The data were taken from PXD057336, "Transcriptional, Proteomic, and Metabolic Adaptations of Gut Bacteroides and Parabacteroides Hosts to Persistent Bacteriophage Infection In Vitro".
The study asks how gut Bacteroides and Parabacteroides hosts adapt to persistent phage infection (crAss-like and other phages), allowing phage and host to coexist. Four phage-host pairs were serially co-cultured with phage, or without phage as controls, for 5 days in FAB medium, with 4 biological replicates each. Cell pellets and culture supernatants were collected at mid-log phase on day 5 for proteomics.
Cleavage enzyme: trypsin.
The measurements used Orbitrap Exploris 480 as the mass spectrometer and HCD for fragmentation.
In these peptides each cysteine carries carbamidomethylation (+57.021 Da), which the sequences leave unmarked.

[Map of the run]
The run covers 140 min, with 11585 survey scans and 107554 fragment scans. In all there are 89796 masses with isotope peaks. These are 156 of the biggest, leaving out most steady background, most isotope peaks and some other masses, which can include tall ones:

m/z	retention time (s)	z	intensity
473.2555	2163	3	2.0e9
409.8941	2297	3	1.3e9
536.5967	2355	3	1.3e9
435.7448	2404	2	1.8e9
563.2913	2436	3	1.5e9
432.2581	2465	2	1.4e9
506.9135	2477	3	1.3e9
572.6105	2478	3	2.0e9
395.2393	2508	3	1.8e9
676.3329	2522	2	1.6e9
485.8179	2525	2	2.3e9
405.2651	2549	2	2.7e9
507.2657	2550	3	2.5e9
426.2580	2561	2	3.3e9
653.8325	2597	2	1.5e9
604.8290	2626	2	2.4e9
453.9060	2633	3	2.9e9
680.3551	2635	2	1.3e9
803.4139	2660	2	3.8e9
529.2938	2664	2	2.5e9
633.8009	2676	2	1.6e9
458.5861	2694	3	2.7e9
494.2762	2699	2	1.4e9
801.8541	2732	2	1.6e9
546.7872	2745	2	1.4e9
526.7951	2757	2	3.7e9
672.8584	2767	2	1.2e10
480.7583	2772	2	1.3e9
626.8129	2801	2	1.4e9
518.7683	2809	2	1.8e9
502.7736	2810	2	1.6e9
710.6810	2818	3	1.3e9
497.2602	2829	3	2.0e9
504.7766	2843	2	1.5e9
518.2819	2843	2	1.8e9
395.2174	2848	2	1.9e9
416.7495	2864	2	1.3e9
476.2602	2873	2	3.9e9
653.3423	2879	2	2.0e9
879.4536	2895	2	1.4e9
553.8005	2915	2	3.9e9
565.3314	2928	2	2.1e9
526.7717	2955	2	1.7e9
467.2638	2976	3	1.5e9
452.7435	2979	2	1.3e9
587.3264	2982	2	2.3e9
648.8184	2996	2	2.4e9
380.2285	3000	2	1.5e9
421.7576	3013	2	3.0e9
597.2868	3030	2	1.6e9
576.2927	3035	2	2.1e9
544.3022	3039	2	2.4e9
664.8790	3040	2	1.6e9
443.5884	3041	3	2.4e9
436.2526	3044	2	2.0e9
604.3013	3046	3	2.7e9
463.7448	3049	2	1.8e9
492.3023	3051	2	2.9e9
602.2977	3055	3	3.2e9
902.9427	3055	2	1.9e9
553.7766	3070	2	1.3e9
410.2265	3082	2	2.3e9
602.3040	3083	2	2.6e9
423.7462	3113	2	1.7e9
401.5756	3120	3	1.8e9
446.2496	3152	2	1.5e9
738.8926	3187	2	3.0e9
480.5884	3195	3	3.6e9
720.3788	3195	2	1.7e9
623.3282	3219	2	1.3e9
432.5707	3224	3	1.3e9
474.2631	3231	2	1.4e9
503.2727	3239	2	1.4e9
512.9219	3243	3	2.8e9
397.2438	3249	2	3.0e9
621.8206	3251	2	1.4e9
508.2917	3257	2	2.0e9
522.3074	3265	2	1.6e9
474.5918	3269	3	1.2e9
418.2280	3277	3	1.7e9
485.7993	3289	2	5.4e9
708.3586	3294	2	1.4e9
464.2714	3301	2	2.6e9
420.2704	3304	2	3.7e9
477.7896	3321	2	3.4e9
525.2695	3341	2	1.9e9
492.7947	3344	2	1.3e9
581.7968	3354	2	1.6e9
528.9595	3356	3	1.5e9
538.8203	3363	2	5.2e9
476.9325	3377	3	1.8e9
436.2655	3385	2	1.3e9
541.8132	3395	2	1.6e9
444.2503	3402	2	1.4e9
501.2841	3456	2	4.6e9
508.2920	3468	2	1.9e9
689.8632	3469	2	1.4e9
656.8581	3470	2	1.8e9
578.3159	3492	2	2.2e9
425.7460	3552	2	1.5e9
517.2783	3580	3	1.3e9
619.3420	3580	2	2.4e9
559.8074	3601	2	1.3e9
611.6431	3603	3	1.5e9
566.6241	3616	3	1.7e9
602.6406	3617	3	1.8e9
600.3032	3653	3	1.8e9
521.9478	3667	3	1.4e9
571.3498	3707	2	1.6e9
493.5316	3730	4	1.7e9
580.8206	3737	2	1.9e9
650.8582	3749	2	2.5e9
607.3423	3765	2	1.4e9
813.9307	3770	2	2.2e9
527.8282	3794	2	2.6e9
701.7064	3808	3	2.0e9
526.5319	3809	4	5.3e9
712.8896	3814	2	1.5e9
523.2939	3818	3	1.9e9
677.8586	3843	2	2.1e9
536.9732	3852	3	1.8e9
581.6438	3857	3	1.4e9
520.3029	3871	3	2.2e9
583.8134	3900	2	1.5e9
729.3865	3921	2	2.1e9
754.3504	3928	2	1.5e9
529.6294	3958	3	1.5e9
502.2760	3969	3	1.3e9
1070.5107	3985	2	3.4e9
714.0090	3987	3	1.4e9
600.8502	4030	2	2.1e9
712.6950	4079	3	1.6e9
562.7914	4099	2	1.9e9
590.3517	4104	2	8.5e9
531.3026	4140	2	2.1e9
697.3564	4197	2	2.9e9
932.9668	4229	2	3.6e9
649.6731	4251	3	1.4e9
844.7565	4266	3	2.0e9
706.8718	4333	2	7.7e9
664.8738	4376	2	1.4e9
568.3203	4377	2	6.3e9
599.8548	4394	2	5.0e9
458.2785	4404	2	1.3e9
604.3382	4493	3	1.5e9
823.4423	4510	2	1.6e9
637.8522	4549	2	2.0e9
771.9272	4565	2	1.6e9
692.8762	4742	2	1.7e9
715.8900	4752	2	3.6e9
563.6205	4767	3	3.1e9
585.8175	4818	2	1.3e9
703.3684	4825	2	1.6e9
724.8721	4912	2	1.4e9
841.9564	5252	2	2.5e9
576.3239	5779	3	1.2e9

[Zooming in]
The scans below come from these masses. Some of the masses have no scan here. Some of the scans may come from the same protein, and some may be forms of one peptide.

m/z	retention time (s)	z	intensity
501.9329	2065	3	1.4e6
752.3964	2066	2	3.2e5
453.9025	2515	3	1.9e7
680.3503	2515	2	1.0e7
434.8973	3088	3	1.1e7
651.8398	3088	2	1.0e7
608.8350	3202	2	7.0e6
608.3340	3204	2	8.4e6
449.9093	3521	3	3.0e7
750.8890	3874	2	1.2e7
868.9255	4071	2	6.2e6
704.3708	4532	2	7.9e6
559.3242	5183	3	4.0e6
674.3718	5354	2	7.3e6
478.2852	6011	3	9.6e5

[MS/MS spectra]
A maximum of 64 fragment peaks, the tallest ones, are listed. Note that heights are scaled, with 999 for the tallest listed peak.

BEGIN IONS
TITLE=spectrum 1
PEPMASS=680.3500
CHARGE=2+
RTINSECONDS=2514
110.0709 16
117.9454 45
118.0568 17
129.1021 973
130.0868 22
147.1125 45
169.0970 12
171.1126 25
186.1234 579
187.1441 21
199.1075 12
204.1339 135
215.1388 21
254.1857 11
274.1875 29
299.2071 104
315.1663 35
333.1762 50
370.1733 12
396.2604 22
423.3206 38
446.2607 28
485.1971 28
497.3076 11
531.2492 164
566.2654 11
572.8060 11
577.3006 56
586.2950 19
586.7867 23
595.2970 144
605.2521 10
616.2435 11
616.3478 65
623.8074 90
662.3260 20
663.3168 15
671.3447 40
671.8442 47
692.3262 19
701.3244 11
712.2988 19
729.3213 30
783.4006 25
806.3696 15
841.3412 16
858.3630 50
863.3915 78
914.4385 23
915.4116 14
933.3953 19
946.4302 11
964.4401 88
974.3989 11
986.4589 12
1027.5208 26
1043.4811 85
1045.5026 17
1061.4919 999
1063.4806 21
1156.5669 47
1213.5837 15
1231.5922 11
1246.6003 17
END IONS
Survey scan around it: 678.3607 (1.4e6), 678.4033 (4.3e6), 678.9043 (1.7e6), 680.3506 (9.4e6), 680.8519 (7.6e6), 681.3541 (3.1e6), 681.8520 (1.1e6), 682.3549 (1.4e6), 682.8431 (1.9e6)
Fragment assignments: 147.1125: y1, 204.1339: y2, 333.1762: y3, 446.2607: y4, 577.3006: y5, 692.3262: y6, 806.3696: y7, 863.3915: y8, 964.4401: y9, 1061.4919: y10, 531.2492: y10++, 595.2970: y11++, 1246.6003: y12, 623.8074: y12++, 171.1126: b2, 299.2071: b3, 396.2604: b4, 497.3076: b5, 783.4006: b8, 914.4385: b9, 1027.5208: b10, 1156.5669: b11, 1213.5837: b12, 129.1021: y1-H2O, 130.0868: y1-NH3, 186.1234: y2-H2O, 315.1663: y3-H2O, 946.4302: y9-H2O, 1043.4811: y10-H2O, 586.2950: y11-H2O++, 586.7867: y11-NH3++, 671.3447: prec-H2O++, 199.1075: PT internal, 370.1733: PTGN internal, 485.1971: PTGND internal, 671.8442: prec-H2O++ M+1
Match: IGKPTGNDMLEGK
Probability correct: 0.99
Source protein: Polyprenyl synthetase family protein (DW712_18995, A0A414L3I3, Bacteroides intestinalis)

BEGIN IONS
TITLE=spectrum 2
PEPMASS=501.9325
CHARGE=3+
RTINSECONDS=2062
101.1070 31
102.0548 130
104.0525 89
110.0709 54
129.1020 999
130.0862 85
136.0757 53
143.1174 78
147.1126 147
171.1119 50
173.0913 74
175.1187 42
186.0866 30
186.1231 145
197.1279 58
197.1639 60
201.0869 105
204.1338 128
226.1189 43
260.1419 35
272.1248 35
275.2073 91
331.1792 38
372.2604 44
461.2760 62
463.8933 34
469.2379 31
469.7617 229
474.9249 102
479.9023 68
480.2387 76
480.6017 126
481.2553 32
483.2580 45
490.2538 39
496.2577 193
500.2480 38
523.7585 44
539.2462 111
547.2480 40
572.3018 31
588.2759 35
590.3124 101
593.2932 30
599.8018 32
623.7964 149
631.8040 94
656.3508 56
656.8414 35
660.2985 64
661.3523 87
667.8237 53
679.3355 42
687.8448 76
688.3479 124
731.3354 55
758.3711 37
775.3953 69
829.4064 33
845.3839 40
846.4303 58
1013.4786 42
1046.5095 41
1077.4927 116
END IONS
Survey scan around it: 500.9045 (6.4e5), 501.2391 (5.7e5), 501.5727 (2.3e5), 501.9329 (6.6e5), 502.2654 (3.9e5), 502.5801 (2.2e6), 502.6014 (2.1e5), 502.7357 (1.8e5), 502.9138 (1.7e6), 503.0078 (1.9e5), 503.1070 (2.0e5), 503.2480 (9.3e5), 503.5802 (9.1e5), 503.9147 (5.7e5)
Fragment assignments: 147.1126: y1, 204.1338: y2, 593.2932: y5, 1077.4927: y10, 539.2462: y10++, 631.8040: y12++, 688.3479: y13++, 679.3355: b13++, 129.1020: y1-H2O, 130.0862: y1-NH3, 186.1231: y2-H2O, 758.3711: y7-CH4SO, 599.8018: y12-CH4SO++, 656.3508: y13-CH4SO++, 101.1070: a1, 480.6017: prec-CH4SO+++, 496.2577: prec-NH3+++, 102.0548: imm. E, 104.0525: imm. M
Match: KIGKPTGNDM[+15.9949]LEGK
Probability correct: 0.90
Source protein: Polyprenyl synthetase family protein (DW712_18995, A0A414L3I3, Bacteroides intestinalis)

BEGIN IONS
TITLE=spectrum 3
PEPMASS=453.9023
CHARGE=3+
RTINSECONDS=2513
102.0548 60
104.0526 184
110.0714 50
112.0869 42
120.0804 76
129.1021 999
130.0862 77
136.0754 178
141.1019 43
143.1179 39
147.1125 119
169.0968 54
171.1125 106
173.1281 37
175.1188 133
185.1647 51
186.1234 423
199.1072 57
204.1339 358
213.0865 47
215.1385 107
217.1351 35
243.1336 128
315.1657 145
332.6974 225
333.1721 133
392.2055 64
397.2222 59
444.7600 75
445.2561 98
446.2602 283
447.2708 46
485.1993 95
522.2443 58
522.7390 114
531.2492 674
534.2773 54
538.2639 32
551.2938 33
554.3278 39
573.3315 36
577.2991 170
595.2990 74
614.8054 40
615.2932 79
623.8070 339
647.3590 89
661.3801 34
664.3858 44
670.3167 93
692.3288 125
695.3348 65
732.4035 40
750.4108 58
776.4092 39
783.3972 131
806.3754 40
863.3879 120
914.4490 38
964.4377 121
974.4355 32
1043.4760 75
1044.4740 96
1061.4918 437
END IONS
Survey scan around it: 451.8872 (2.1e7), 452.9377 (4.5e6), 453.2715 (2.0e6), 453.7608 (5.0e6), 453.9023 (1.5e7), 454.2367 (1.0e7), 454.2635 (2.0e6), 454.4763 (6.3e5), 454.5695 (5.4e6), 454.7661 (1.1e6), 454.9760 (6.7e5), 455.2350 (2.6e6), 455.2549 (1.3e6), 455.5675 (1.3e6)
Same neutral mass as scan 1, at another charge and at about the same time. Shared peaks include scan 1's y6, y7, y8, y9, y10, y10++, y11++ and y12++.
Fragment assignments: 147.1125: y1, 204.1339: y2, 333.1721: y3, 446.2602: y4, 577.2991: y5, 692.3288: y6, 806.3754: y7, 863.3879: y8, 964.4377: y9, 1061.4918: y10, 531.2492: y10++, 595.2990: y11++, 623.8070: y12++, 171.1125: b2, 554.3278: b6, 783.3972: b8, 392.2055: b8++, 129.1021: y1-H2O, 130.0862: y1-NH3, 186.1234: y2-H2O, 315.1657: y3-H2O, 1043.4760: y10-H2O, 1044.4740: y10-NH3, 522.2443: y10-H2O++, 522.7390: y10-NH3++, 614.8054: y12-H2O++, 615.2932: y12-NH3++, 141.1019: b3-H2O++, 143.1179: a2, 199.1072: PT internal, 215.1385: LE-CO internal, 243.1336: LE internal, 485.1993: PTGND internal, 102.0548: imm. E, 104.0526: imm. M
Match: IGKPTGNDMLEGK
Probability correct: 0.99
Source protein: Polyprenyl synthetase family protein (DW712_18995, A0A414L3I3, Bacteroides intestinalis)

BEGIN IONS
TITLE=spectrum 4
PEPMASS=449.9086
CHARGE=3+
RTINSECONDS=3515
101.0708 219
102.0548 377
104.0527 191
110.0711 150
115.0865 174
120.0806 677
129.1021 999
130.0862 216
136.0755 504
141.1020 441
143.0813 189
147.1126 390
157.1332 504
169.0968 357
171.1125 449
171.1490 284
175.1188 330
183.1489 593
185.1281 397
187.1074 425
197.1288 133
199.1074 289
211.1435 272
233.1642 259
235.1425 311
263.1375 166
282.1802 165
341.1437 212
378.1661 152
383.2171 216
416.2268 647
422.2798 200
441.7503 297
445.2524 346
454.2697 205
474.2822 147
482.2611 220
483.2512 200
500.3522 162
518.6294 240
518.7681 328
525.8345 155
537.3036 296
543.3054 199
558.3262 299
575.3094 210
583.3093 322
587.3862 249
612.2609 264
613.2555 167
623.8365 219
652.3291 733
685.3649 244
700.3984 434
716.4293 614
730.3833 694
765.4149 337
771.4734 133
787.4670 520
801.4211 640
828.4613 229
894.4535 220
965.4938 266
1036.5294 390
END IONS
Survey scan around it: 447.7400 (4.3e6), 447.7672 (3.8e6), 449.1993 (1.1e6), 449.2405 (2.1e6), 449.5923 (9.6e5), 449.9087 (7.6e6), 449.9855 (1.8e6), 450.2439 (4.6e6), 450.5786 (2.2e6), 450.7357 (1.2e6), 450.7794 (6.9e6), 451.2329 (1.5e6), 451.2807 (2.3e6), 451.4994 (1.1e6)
Fragment assignments: 147.1126: y1, 422.2798: y3, 537.3036: y4, 652.3291: y5, 765.4149: y6, 894.4535: y7, 965.4938: y8, 483.2512: y8++, 1036.5294: y9, 518.7681: y9++, 575.3094: y10++, 623.8365: y11++, 416.2268: y11+++, 199.1074: b2, 454.2697: b5, 583.3093: b6, 129.1021: y1-H2O, 130.0862: y1-NH3, 171.1125: a2, 282.1802: PIA internal, 482.2611: PIAAE internal, 102.0548: imm. E, 120.0806: imm. F
Match: TPIAAELDDFKK
Probability correct: 0.99
Source protein: Polyprenyl synthetase family protein (DW712_18995, A0A414L3I3, Bacteroides intestinalis)
Probable second peptide in the scan: IAESLVLR (2+, m/z 450.78): 175.1188: y1, 185.1281: b2, 500.3522: y4, 587.3862: y5, 716.4293: y6, 787.4670: y7

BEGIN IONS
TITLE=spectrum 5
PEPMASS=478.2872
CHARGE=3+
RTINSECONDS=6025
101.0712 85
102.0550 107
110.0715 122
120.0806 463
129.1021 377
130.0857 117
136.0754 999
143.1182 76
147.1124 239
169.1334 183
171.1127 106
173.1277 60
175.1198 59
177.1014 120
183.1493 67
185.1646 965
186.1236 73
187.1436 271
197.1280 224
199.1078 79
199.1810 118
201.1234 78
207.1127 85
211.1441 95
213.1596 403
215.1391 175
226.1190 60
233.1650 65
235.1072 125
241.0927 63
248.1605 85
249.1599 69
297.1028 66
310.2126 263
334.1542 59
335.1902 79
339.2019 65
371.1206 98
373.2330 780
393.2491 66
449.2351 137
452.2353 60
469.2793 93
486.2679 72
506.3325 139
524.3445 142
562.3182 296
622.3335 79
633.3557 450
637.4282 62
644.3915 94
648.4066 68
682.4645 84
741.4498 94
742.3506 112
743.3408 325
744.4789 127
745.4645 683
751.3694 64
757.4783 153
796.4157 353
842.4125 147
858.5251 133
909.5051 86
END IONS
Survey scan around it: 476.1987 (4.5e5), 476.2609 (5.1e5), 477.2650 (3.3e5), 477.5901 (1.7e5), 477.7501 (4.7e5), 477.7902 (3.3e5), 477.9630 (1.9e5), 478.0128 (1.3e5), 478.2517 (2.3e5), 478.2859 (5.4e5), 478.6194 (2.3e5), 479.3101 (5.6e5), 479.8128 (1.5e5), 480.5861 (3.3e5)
Fragment assignments: 147.1124: y1, 248.1605: y2, 335.1902: y3, 449.2351: y4, 562.3182: y5, 633.3557: y6, 796.4157: y7, 909.5051: y8, 215.1391: b2, 524.3445: b5, 637.4282: b6, 129.1021: y1-H2O, 130.0857: y1-NH3, 197.1280: b2-H2O, 310.2126: b3-H2O, 506.3325: b5-H2O, 187.1436: a2, 136.0754: imm. Y
Match: LTLPVLYALNSTK
Probability correct: 0.99
Source protein: Polyprenyl synthetase family protein (DW712_18995, A0A414L3I3, Bacteroides intestinalis)

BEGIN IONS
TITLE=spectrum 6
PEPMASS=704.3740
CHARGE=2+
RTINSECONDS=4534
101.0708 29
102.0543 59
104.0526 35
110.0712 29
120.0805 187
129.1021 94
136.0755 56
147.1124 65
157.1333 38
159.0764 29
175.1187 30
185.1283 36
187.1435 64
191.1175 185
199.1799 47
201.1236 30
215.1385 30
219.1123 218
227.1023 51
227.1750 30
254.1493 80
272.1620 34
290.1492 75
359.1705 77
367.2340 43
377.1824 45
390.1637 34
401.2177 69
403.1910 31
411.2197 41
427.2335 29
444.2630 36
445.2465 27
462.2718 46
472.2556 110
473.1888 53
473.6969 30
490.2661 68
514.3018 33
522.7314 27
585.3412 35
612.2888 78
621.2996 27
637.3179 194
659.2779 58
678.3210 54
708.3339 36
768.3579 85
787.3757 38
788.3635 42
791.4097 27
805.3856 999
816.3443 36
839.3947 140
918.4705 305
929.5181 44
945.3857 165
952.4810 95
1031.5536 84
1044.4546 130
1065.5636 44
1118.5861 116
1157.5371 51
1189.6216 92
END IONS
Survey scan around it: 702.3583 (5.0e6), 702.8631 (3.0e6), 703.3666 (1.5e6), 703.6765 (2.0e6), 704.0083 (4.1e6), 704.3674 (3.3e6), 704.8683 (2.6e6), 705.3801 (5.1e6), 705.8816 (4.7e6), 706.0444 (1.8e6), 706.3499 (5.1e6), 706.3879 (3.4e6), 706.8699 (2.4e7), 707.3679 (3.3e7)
Fragment assignments: 147.1124: y1, 621.2996: y5, 708.3339: y6, 805.3856: y7, 918.4705: y8, 1031.5536: y9, 1118.5861: y10, 1189.6216: y11, 219.1123: b2, 290.1492: b3, 377.1824: b4, 490.2661: b5, 129.1021: y1-H2O, 787.3757: y7-H2O, 788.3635: y7-NH3, 359.1705: b4-H2O, 472.2556: b5-H2O, 585.3412: b6-H2O, 191.1175: a2, 462.2718: a5, 159.0764: AS internal, 199.1799: LL-CO internal, 201.1236: SL internal, 227.1750: LL internal, 254.1493: ASL-H2O internal, 272.1620: ASL internal, 659.2779: PSCSNL internal, 120.0805: imm. F
Match: AFASLLPSCSNLK
Probability correct: 0.90
Source protein: Phosphoenolpyruvate carboxykinase (DWW10_05110, A0A412YEY7, Bacteroides intestinalis)
Probable second peptide in the scan: FAHMNSQEVIIAMPEYTK (3+, m/z 703.67): 411.2197: y3, 637.3179: y5, 768.3579: y6, 816.3443: b7, 839.3947: y7, 945.3857: b8, 952.4810: y8, 1044.4546: b9, 1065.5636: y9, 1157.5371: b10

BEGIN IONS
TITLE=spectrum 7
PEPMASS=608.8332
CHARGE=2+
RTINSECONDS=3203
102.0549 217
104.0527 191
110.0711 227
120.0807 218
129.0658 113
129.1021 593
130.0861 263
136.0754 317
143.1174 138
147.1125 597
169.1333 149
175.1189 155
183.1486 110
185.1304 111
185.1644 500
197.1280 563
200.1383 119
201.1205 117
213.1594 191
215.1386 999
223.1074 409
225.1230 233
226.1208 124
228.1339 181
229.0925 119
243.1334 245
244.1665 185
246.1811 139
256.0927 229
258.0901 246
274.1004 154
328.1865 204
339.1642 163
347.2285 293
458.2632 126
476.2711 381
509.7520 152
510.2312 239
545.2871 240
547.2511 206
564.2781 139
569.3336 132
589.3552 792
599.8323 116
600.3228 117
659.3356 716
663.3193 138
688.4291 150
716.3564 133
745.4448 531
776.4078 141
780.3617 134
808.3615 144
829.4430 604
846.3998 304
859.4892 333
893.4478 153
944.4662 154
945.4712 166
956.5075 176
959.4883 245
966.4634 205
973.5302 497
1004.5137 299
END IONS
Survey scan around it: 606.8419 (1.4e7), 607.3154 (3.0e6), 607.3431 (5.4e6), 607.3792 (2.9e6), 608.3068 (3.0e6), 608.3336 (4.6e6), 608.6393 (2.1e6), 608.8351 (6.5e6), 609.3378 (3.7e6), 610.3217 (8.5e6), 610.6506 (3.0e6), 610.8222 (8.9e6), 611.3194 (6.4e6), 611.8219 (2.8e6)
Fragment assignments: 147.1125: y1, 246.1811: y2, 347.2285: y3, 476.2711: y4, 589.3552: y5, 688.4291: y6, 745.4448: y7, 859.4892: y8, 973.5302: y9, 243.1334: b2, 129.1021: y1-H2O, 130.0861: y1-NH3, 458.2632: y4-H2O, 956.5075: y9-NH3, 225.1230: b2-H2O, 339.1642: b3-H2O, 510.2312: b5-H2O, 102.0549: a1, 215.1386: a2
Match: ELNNGVIETVK isolated at M+1
Probability correct: 0.99
Source protein: Phosphoenolpyruvate carboxykinase (DWW10_05110, A0A412YEY7, Bacteroides intestinalis)

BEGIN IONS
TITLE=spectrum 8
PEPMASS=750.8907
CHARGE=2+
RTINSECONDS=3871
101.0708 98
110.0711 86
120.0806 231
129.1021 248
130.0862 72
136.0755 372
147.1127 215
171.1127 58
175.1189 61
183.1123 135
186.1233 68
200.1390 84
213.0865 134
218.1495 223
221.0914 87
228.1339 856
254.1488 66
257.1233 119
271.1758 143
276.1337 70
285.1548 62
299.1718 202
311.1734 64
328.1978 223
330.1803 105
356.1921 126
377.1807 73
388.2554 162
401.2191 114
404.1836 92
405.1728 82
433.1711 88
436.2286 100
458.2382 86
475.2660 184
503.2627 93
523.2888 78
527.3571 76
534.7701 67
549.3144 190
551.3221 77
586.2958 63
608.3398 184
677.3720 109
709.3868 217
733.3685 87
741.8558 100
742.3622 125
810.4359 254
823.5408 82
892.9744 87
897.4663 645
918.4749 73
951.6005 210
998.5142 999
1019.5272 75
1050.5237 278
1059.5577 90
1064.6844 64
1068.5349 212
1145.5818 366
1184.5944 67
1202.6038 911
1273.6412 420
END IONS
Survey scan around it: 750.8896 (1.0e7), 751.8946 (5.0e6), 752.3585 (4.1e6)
Fragment assignments: 147.1127: y1, 218.1495: y2, 388.2554: y4, 551.3221: y5, 608.3398: y6, 709.3868: y7, 810.4359: y8, 897.4663: y9, 998.5142: y10, 1145.5818: y11, 1202.6038: y12, 1273.6412: y13, 228.1339: b3, 299.1718: b4, 356.1921: b5, 503.2627: b6, 129.1021: y1-H2O, 130.0862: y1-NH3, 1184.5944: y12-H2O, 586.2958: b7-H2O, 101.0708: a2, 200.1390: a3, 271.1758: a4, 328.1978: a5, 475.2660: a6, 171.1127: VA internal, 221.0914: GY internal, 276.1337: AGF internal, 285.1548: GVAG internal, 377.1807: AGFT internal, 120.0806: imm. F, 136.0755: imm. Y
Match: AGVAGFTSTTGYGIAK
Probability correct: 0.99
Source protein: SusD family protein (BILFYP9_04246, A0A6N2X5C3, Bacteroides intestinalis)

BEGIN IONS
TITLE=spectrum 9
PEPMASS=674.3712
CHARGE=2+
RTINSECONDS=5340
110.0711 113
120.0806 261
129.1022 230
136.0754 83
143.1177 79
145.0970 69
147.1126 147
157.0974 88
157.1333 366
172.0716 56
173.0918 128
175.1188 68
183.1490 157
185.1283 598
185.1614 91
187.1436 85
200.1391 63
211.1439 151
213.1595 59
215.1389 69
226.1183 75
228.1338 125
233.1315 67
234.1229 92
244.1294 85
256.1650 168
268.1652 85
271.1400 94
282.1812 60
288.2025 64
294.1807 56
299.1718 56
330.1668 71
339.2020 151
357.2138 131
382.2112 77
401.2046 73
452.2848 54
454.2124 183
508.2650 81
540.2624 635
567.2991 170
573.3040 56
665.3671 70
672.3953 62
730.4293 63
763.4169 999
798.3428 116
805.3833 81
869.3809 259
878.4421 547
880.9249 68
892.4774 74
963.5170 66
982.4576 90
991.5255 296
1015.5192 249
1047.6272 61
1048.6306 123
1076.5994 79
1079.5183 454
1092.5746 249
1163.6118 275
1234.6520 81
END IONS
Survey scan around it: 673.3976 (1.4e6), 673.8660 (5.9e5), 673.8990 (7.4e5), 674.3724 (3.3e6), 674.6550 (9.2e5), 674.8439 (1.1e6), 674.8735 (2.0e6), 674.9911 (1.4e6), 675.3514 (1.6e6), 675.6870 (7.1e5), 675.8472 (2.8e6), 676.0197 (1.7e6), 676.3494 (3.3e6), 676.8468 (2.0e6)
Fragment assignments: 147.1126: y1, 294.1807: y2, 454.2124: y3, 567.2991: y4, 763.4169: y6, 382.2112: y6++, 878.4421: y7, 991.5255: y8, 1092.5746: y9, 1163.6118: y10, 1234.6520: y11, 185.1283: b2, 256.1650: b3, 357.2138: b4, 129.1022: y1-H2O, 573.3040: y10-H2O++, 339.2020: b4-H2O, 452.2848: b5-H2O, 157.1333: a2, 665.3671: prec-H2O++, 145.0970: AT-CO internal, 173.0918: AT internal, 187.1436: TL-CO internal, 213.1595: VL internal, 215.1389: TL internal, 226.1183: AAT-H2O internal, 244.1294: AAT internal, 330.1668: TLD internal, 401.2046: ATLD internal, 120.0806: imm. F
Match: LAATLDPVLCFK
Probability correct: 0.99
Source protein: SusD family protein (BILFYP9_04246, A0A6N2X5C3, Bacteroides intestinalis)

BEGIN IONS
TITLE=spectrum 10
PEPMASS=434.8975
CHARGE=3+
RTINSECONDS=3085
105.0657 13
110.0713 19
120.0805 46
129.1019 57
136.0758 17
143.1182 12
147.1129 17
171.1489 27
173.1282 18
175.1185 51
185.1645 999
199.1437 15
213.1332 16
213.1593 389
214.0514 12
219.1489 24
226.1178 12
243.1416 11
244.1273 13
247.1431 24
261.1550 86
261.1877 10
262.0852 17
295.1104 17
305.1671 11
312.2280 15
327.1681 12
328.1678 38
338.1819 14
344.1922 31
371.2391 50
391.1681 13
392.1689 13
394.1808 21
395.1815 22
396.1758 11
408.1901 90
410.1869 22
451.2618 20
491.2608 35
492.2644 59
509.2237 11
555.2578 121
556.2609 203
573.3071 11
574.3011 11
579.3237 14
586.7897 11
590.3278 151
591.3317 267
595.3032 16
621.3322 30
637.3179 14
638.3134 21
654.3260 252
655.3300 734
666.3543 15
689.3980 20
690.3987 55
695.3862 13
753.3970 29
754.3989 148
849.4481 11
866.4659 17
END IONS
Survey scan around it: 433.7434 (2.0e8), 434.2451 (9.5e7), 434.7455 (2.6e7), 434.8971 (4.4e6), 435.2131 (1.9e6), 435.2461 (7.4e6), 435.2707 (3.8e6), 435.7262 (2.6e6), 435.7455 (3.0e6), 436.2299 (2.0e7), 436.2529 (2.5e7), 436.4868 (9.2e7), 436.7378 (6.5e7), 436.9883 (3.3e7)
Fragment assignments: 175.1185: y1, 338.1819: y2, 451.2618: y3, 579.3237: y4, 666.3543: y5, 866.4659: y7, 595.3032: y10++, 637.3179: b6, 849.4481: y7-NH3, 586.7897: y10-NH3++, 143.1182: a2, 110.0713: imm. H, 136.0758: imm. Y
Match: LGEHSLSQLYR
Probability correct: 0.90
Source protein: Lipoprotein (BILFYP9_02670, A0A6N2VLD6, Bacteroides intestinalis)
Probable second peptide in the scan: LVVFM[+15.9949]NK (2+, m/z 433.74): 147.1129: y1, 213.1593: b2, 261.1550: y2, 312.2280: b3, 408.1901: y3, 555.2578: y4, 654.3260: y5, 753.3970: y6

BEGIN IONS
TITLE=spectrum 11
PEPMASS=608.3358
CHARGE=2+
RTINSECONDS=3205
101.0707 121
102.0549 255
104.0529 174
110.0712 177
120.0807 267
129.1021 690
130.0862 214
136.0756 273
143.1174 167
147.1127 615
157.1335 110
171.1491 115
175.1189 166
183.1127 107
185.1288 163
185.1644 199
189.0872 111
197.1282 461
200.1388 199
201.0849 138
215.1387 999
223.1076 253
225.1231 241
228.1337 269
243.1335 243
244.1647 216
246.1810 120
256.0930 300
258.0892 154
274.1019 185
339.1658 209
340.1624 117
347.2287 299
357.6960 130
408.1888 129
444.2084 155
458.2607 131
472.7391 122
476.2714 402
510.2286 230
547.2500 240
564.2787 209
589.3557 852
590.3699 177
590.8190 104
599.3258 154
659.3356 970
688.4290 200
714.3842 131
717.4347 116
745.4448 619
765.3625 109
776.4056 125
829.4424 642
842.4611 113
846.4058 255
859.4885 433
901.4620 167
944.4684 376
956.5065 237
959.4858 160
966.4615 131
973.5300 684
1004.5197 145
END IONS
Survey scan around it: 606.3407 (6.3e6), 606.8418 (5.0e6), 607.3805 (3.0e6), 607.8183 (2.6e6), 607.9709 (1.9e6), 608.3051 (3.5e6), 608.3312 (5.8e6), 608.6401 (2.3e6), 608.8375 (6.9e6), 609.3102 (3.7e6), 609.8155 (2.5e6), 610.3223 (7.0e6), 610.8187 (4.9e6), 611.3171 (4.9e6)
Fragment assignments: 147.1127: y1, 246.1810: y2, 347.2287: y3, 476.2714: y4, 589.3557: y5, 688.4290: y6, 745.4448: y7, 859.4885: y8, 973.5300: y9, 243.1335: b2, 129.1021: y1-H2O, 130.0862: y1-NH3, 458.2607: y4-H2O, 842.4611: y8-NH3, 956.5065: y9-NH3, 225.1231: b2-H2O, 339.1658: b3-H2O, 510.2286: b5-H2O, 102.0549: a1, 215.1387: a2, 599.3258: prec-H2O++, 200.1388: LN-CO internal, 228.1337: LN internal
Match: ELNNGVIETVK
Probability correct: 0.90
Source protein: Phosphoenolpyruvate carboxykinase (DWW10_05110, A0A412YEY7, Bacteroides intestinalis)

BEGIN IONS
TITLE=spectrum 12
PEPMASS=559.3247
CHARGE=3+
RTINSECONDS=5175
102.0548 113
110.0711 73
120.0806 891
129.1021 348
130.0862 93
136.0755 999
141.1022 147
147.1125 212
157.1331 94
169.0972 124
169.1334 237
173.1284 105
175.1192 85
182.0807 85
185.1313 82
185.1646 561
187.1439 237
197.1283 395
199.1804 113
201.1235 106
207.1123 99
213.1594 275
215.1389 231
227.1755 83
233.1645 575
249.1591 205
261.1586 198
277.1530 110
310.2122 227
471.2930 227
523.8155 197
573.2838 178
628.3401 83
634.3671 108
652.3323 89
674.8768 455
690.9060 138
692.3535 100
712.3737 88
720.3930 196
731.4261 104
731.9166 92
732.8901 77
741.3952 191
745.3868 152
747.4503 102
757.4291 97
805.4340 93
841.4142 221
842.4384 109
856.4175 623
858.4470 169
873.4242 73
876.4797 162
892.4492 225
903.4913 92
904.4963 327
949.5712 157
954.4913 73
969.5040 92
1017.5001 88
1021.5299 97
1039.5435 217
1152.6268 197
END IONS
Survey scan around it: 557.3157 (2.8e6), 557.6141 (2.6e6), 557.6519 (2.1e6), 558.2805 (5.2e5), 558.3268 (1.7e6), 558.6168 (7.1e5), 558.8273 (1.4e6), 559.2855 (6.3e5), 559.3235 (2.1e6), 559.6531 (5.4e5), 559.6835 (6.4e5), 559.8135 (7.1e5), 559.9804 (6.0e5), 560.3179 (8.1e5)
Compared with scan 5, this peptide measures about 243.11 Da heavier. The peaks in common include scan 5's b2 and y1. Moved by the same mass: that scan's y4 to 692.3535 (y6 here), y5 to 805.4340 (y7 here), y6 to 876.4797 (y8 here), y7 to 1039.5435 (y9 here), y8 to 1152.6268 (y10 here).
Fragment assignments: 147.1125: y1, 692.3535: y6, 805.4340: y7, 876.4797: y8, 1039.5435: y9, 1152.6268: y10, 674.8768: y12++, 731.4261: y13++, 215.1389: b2, 129.1021: y1-H2O, 130.0862: y1-NH3, 1021.5299: y9-H2O, 197.1283: b2-H2O, 310.2122: b3-H2O, 187.1439: a2, 136.0755: imm. Y
Match: LTLPVLYALNSTKDK
Probability correct: 0.99
Source protein: Polyprenyl synthetase family protein (DW712_18995, A0A414L3I3, Bacteroides intestinalis)

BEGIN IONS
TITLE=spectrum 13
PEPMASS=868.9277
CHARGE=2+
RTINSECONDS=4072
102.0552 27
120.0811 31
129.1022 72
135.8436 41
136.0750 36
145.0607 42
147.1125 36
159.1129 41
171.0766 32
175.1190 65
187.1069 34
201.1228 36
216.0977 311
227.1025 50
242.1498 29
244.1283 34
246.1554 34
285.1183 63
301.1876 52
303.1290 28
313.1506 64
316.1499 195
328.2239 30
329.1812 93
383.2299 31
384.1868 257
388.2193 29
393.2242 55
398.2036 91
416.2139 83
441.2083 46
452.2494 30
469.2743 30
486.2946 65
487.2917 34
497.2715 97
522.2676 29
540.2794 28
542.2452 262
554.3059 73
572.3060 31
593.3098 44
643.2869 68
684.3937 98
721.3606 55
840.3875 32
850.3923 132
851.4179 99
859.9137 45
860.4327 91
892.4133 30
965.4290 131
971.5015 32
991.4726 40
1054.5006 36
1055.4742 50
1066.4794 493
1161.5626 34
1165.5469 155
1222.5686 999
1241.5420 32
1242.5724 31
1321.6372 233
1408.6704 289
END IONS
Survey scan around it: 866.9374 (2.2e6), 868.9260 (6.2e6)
Fragment assignments: 175.1190: y1, 246.1554: y2, 393.2242: y3, 522.2676: y4, 593.3098: y5, 721.3606: y6, 965.4290: y8, 1066.4794: y9, 1165.5469: y10, 1222.5686: y11, 1321.6372: y12, 1408.6704: y13, 145.0607: b2, 216.0977: b3, 329.1812: b4, 416.2139: b5, 572.3060: b7, 398.2036: b5-H2O, 497.2715: b6-H2O, 301.1876: a4, 388.2193: a5, 859.9137: prec-H2O++, 159.1129: SV-CO internal, 187.1069: SV internal, 201.1228: LS internal, 242.1498: GAL internal, 244.1283: SVG internal, 316.1499: VTD internal, 102.0552: imm. E, 120.0811: imm. F
Match: SGALSVGVTDEQAEFAR
Probability correct: 0.99
Source protein: Polyprenyl synthetase family protein (DW712_18995, A0A414L3I3, Bacteroides intestinalis)

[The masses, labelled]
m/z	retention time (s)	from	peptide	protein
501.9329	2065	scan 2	KIGKPTGNDM[+15.9949]LEGK	Polyprenyl synthetase family protein (A0A414L3I3)
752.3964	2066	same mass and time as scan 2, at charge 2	KIGKPTGNDM[+15.9949]LEGK	Polyprenyl synthetase family protein (A0A414L3I3)
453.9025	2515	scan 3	IGKPTGNDMLEGK	Polyprenyl synthetase family protein (A0A414L3I3)
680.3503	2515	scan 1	IGKPTGNDMLEGK	Polyprenyl synthetase family protein (A0A414L3I3)
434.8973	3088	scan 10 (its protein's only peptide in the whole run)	LGEHSLSQLYR	Lipoprotein (A0A6N2VLD6) (rests on one peptide)
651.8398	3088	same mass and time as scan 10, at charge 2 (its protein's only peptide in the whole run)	LGEHSLSQLYR	Lipoprotein (A0A6N2VLD6) (rests on one peptide)
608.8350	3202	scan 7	ELNNGVIETVK isolated at M+1	Phosphoenolpyruvate carboxykinase (A0A412YEY7)
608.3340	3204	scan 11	ELNNGVIETVK	Phosphoenolpyruvate carboxykinase (A0A412YEY7)
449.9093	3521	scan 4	TPIAAELDDFKK	Polyprenyl synthetase family protein (A0A414L3I3)
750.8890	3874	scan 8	AGVAGFTSTTGYGIAK	SusD family protein (A0A6N2X5C3)
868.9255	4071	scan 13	SGALSVGVTDEQAEFAR	Polyprenyl synthetase family protein (A0A414L3I3)
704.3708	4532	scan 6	AFASLLPSCSNLK	Phosphoenolpyruvate carboxykinase (A0A412YEY7)
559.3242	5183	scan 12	LTLPVLYALNSTKDK	Polyprenyl synthetase family protein (A0A414L3I3)
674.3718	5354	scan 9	LAATLDPVLCFK	SusD family protein (A0A6N2X5C3)
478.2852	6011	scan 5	LTLPVLYALNSTK	Polyprenyl synthetase family protein (A0A414L3I3)

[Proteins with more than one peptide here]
- Scans 1, 2, 3, 4, 5, 12 and 13: 6 peptides of Polyprenyl synthetase family protein (DW712_18995, A0A414L3I3, Bacteroides intestinalis). These scans cover residues 9-20, 182-198 and 222-250 of its 324 residues.
- Scans 6, 7 and 11: 2 peptides of Phosphoenolpyruvate carboxykinase (DWW10_05110, A0A412YEY7, Bacteroides intestinalis). These scans cover residues 255-267 and 271-281 of its 314 residues.
- Scans 8 and 9: 2 peptides of SusD family protein (BILFYP9_04246, A0A6N2X5C3, Bacteroides intestinalis). These scans cover residues 349-360 and 367-382 of its 565 residues.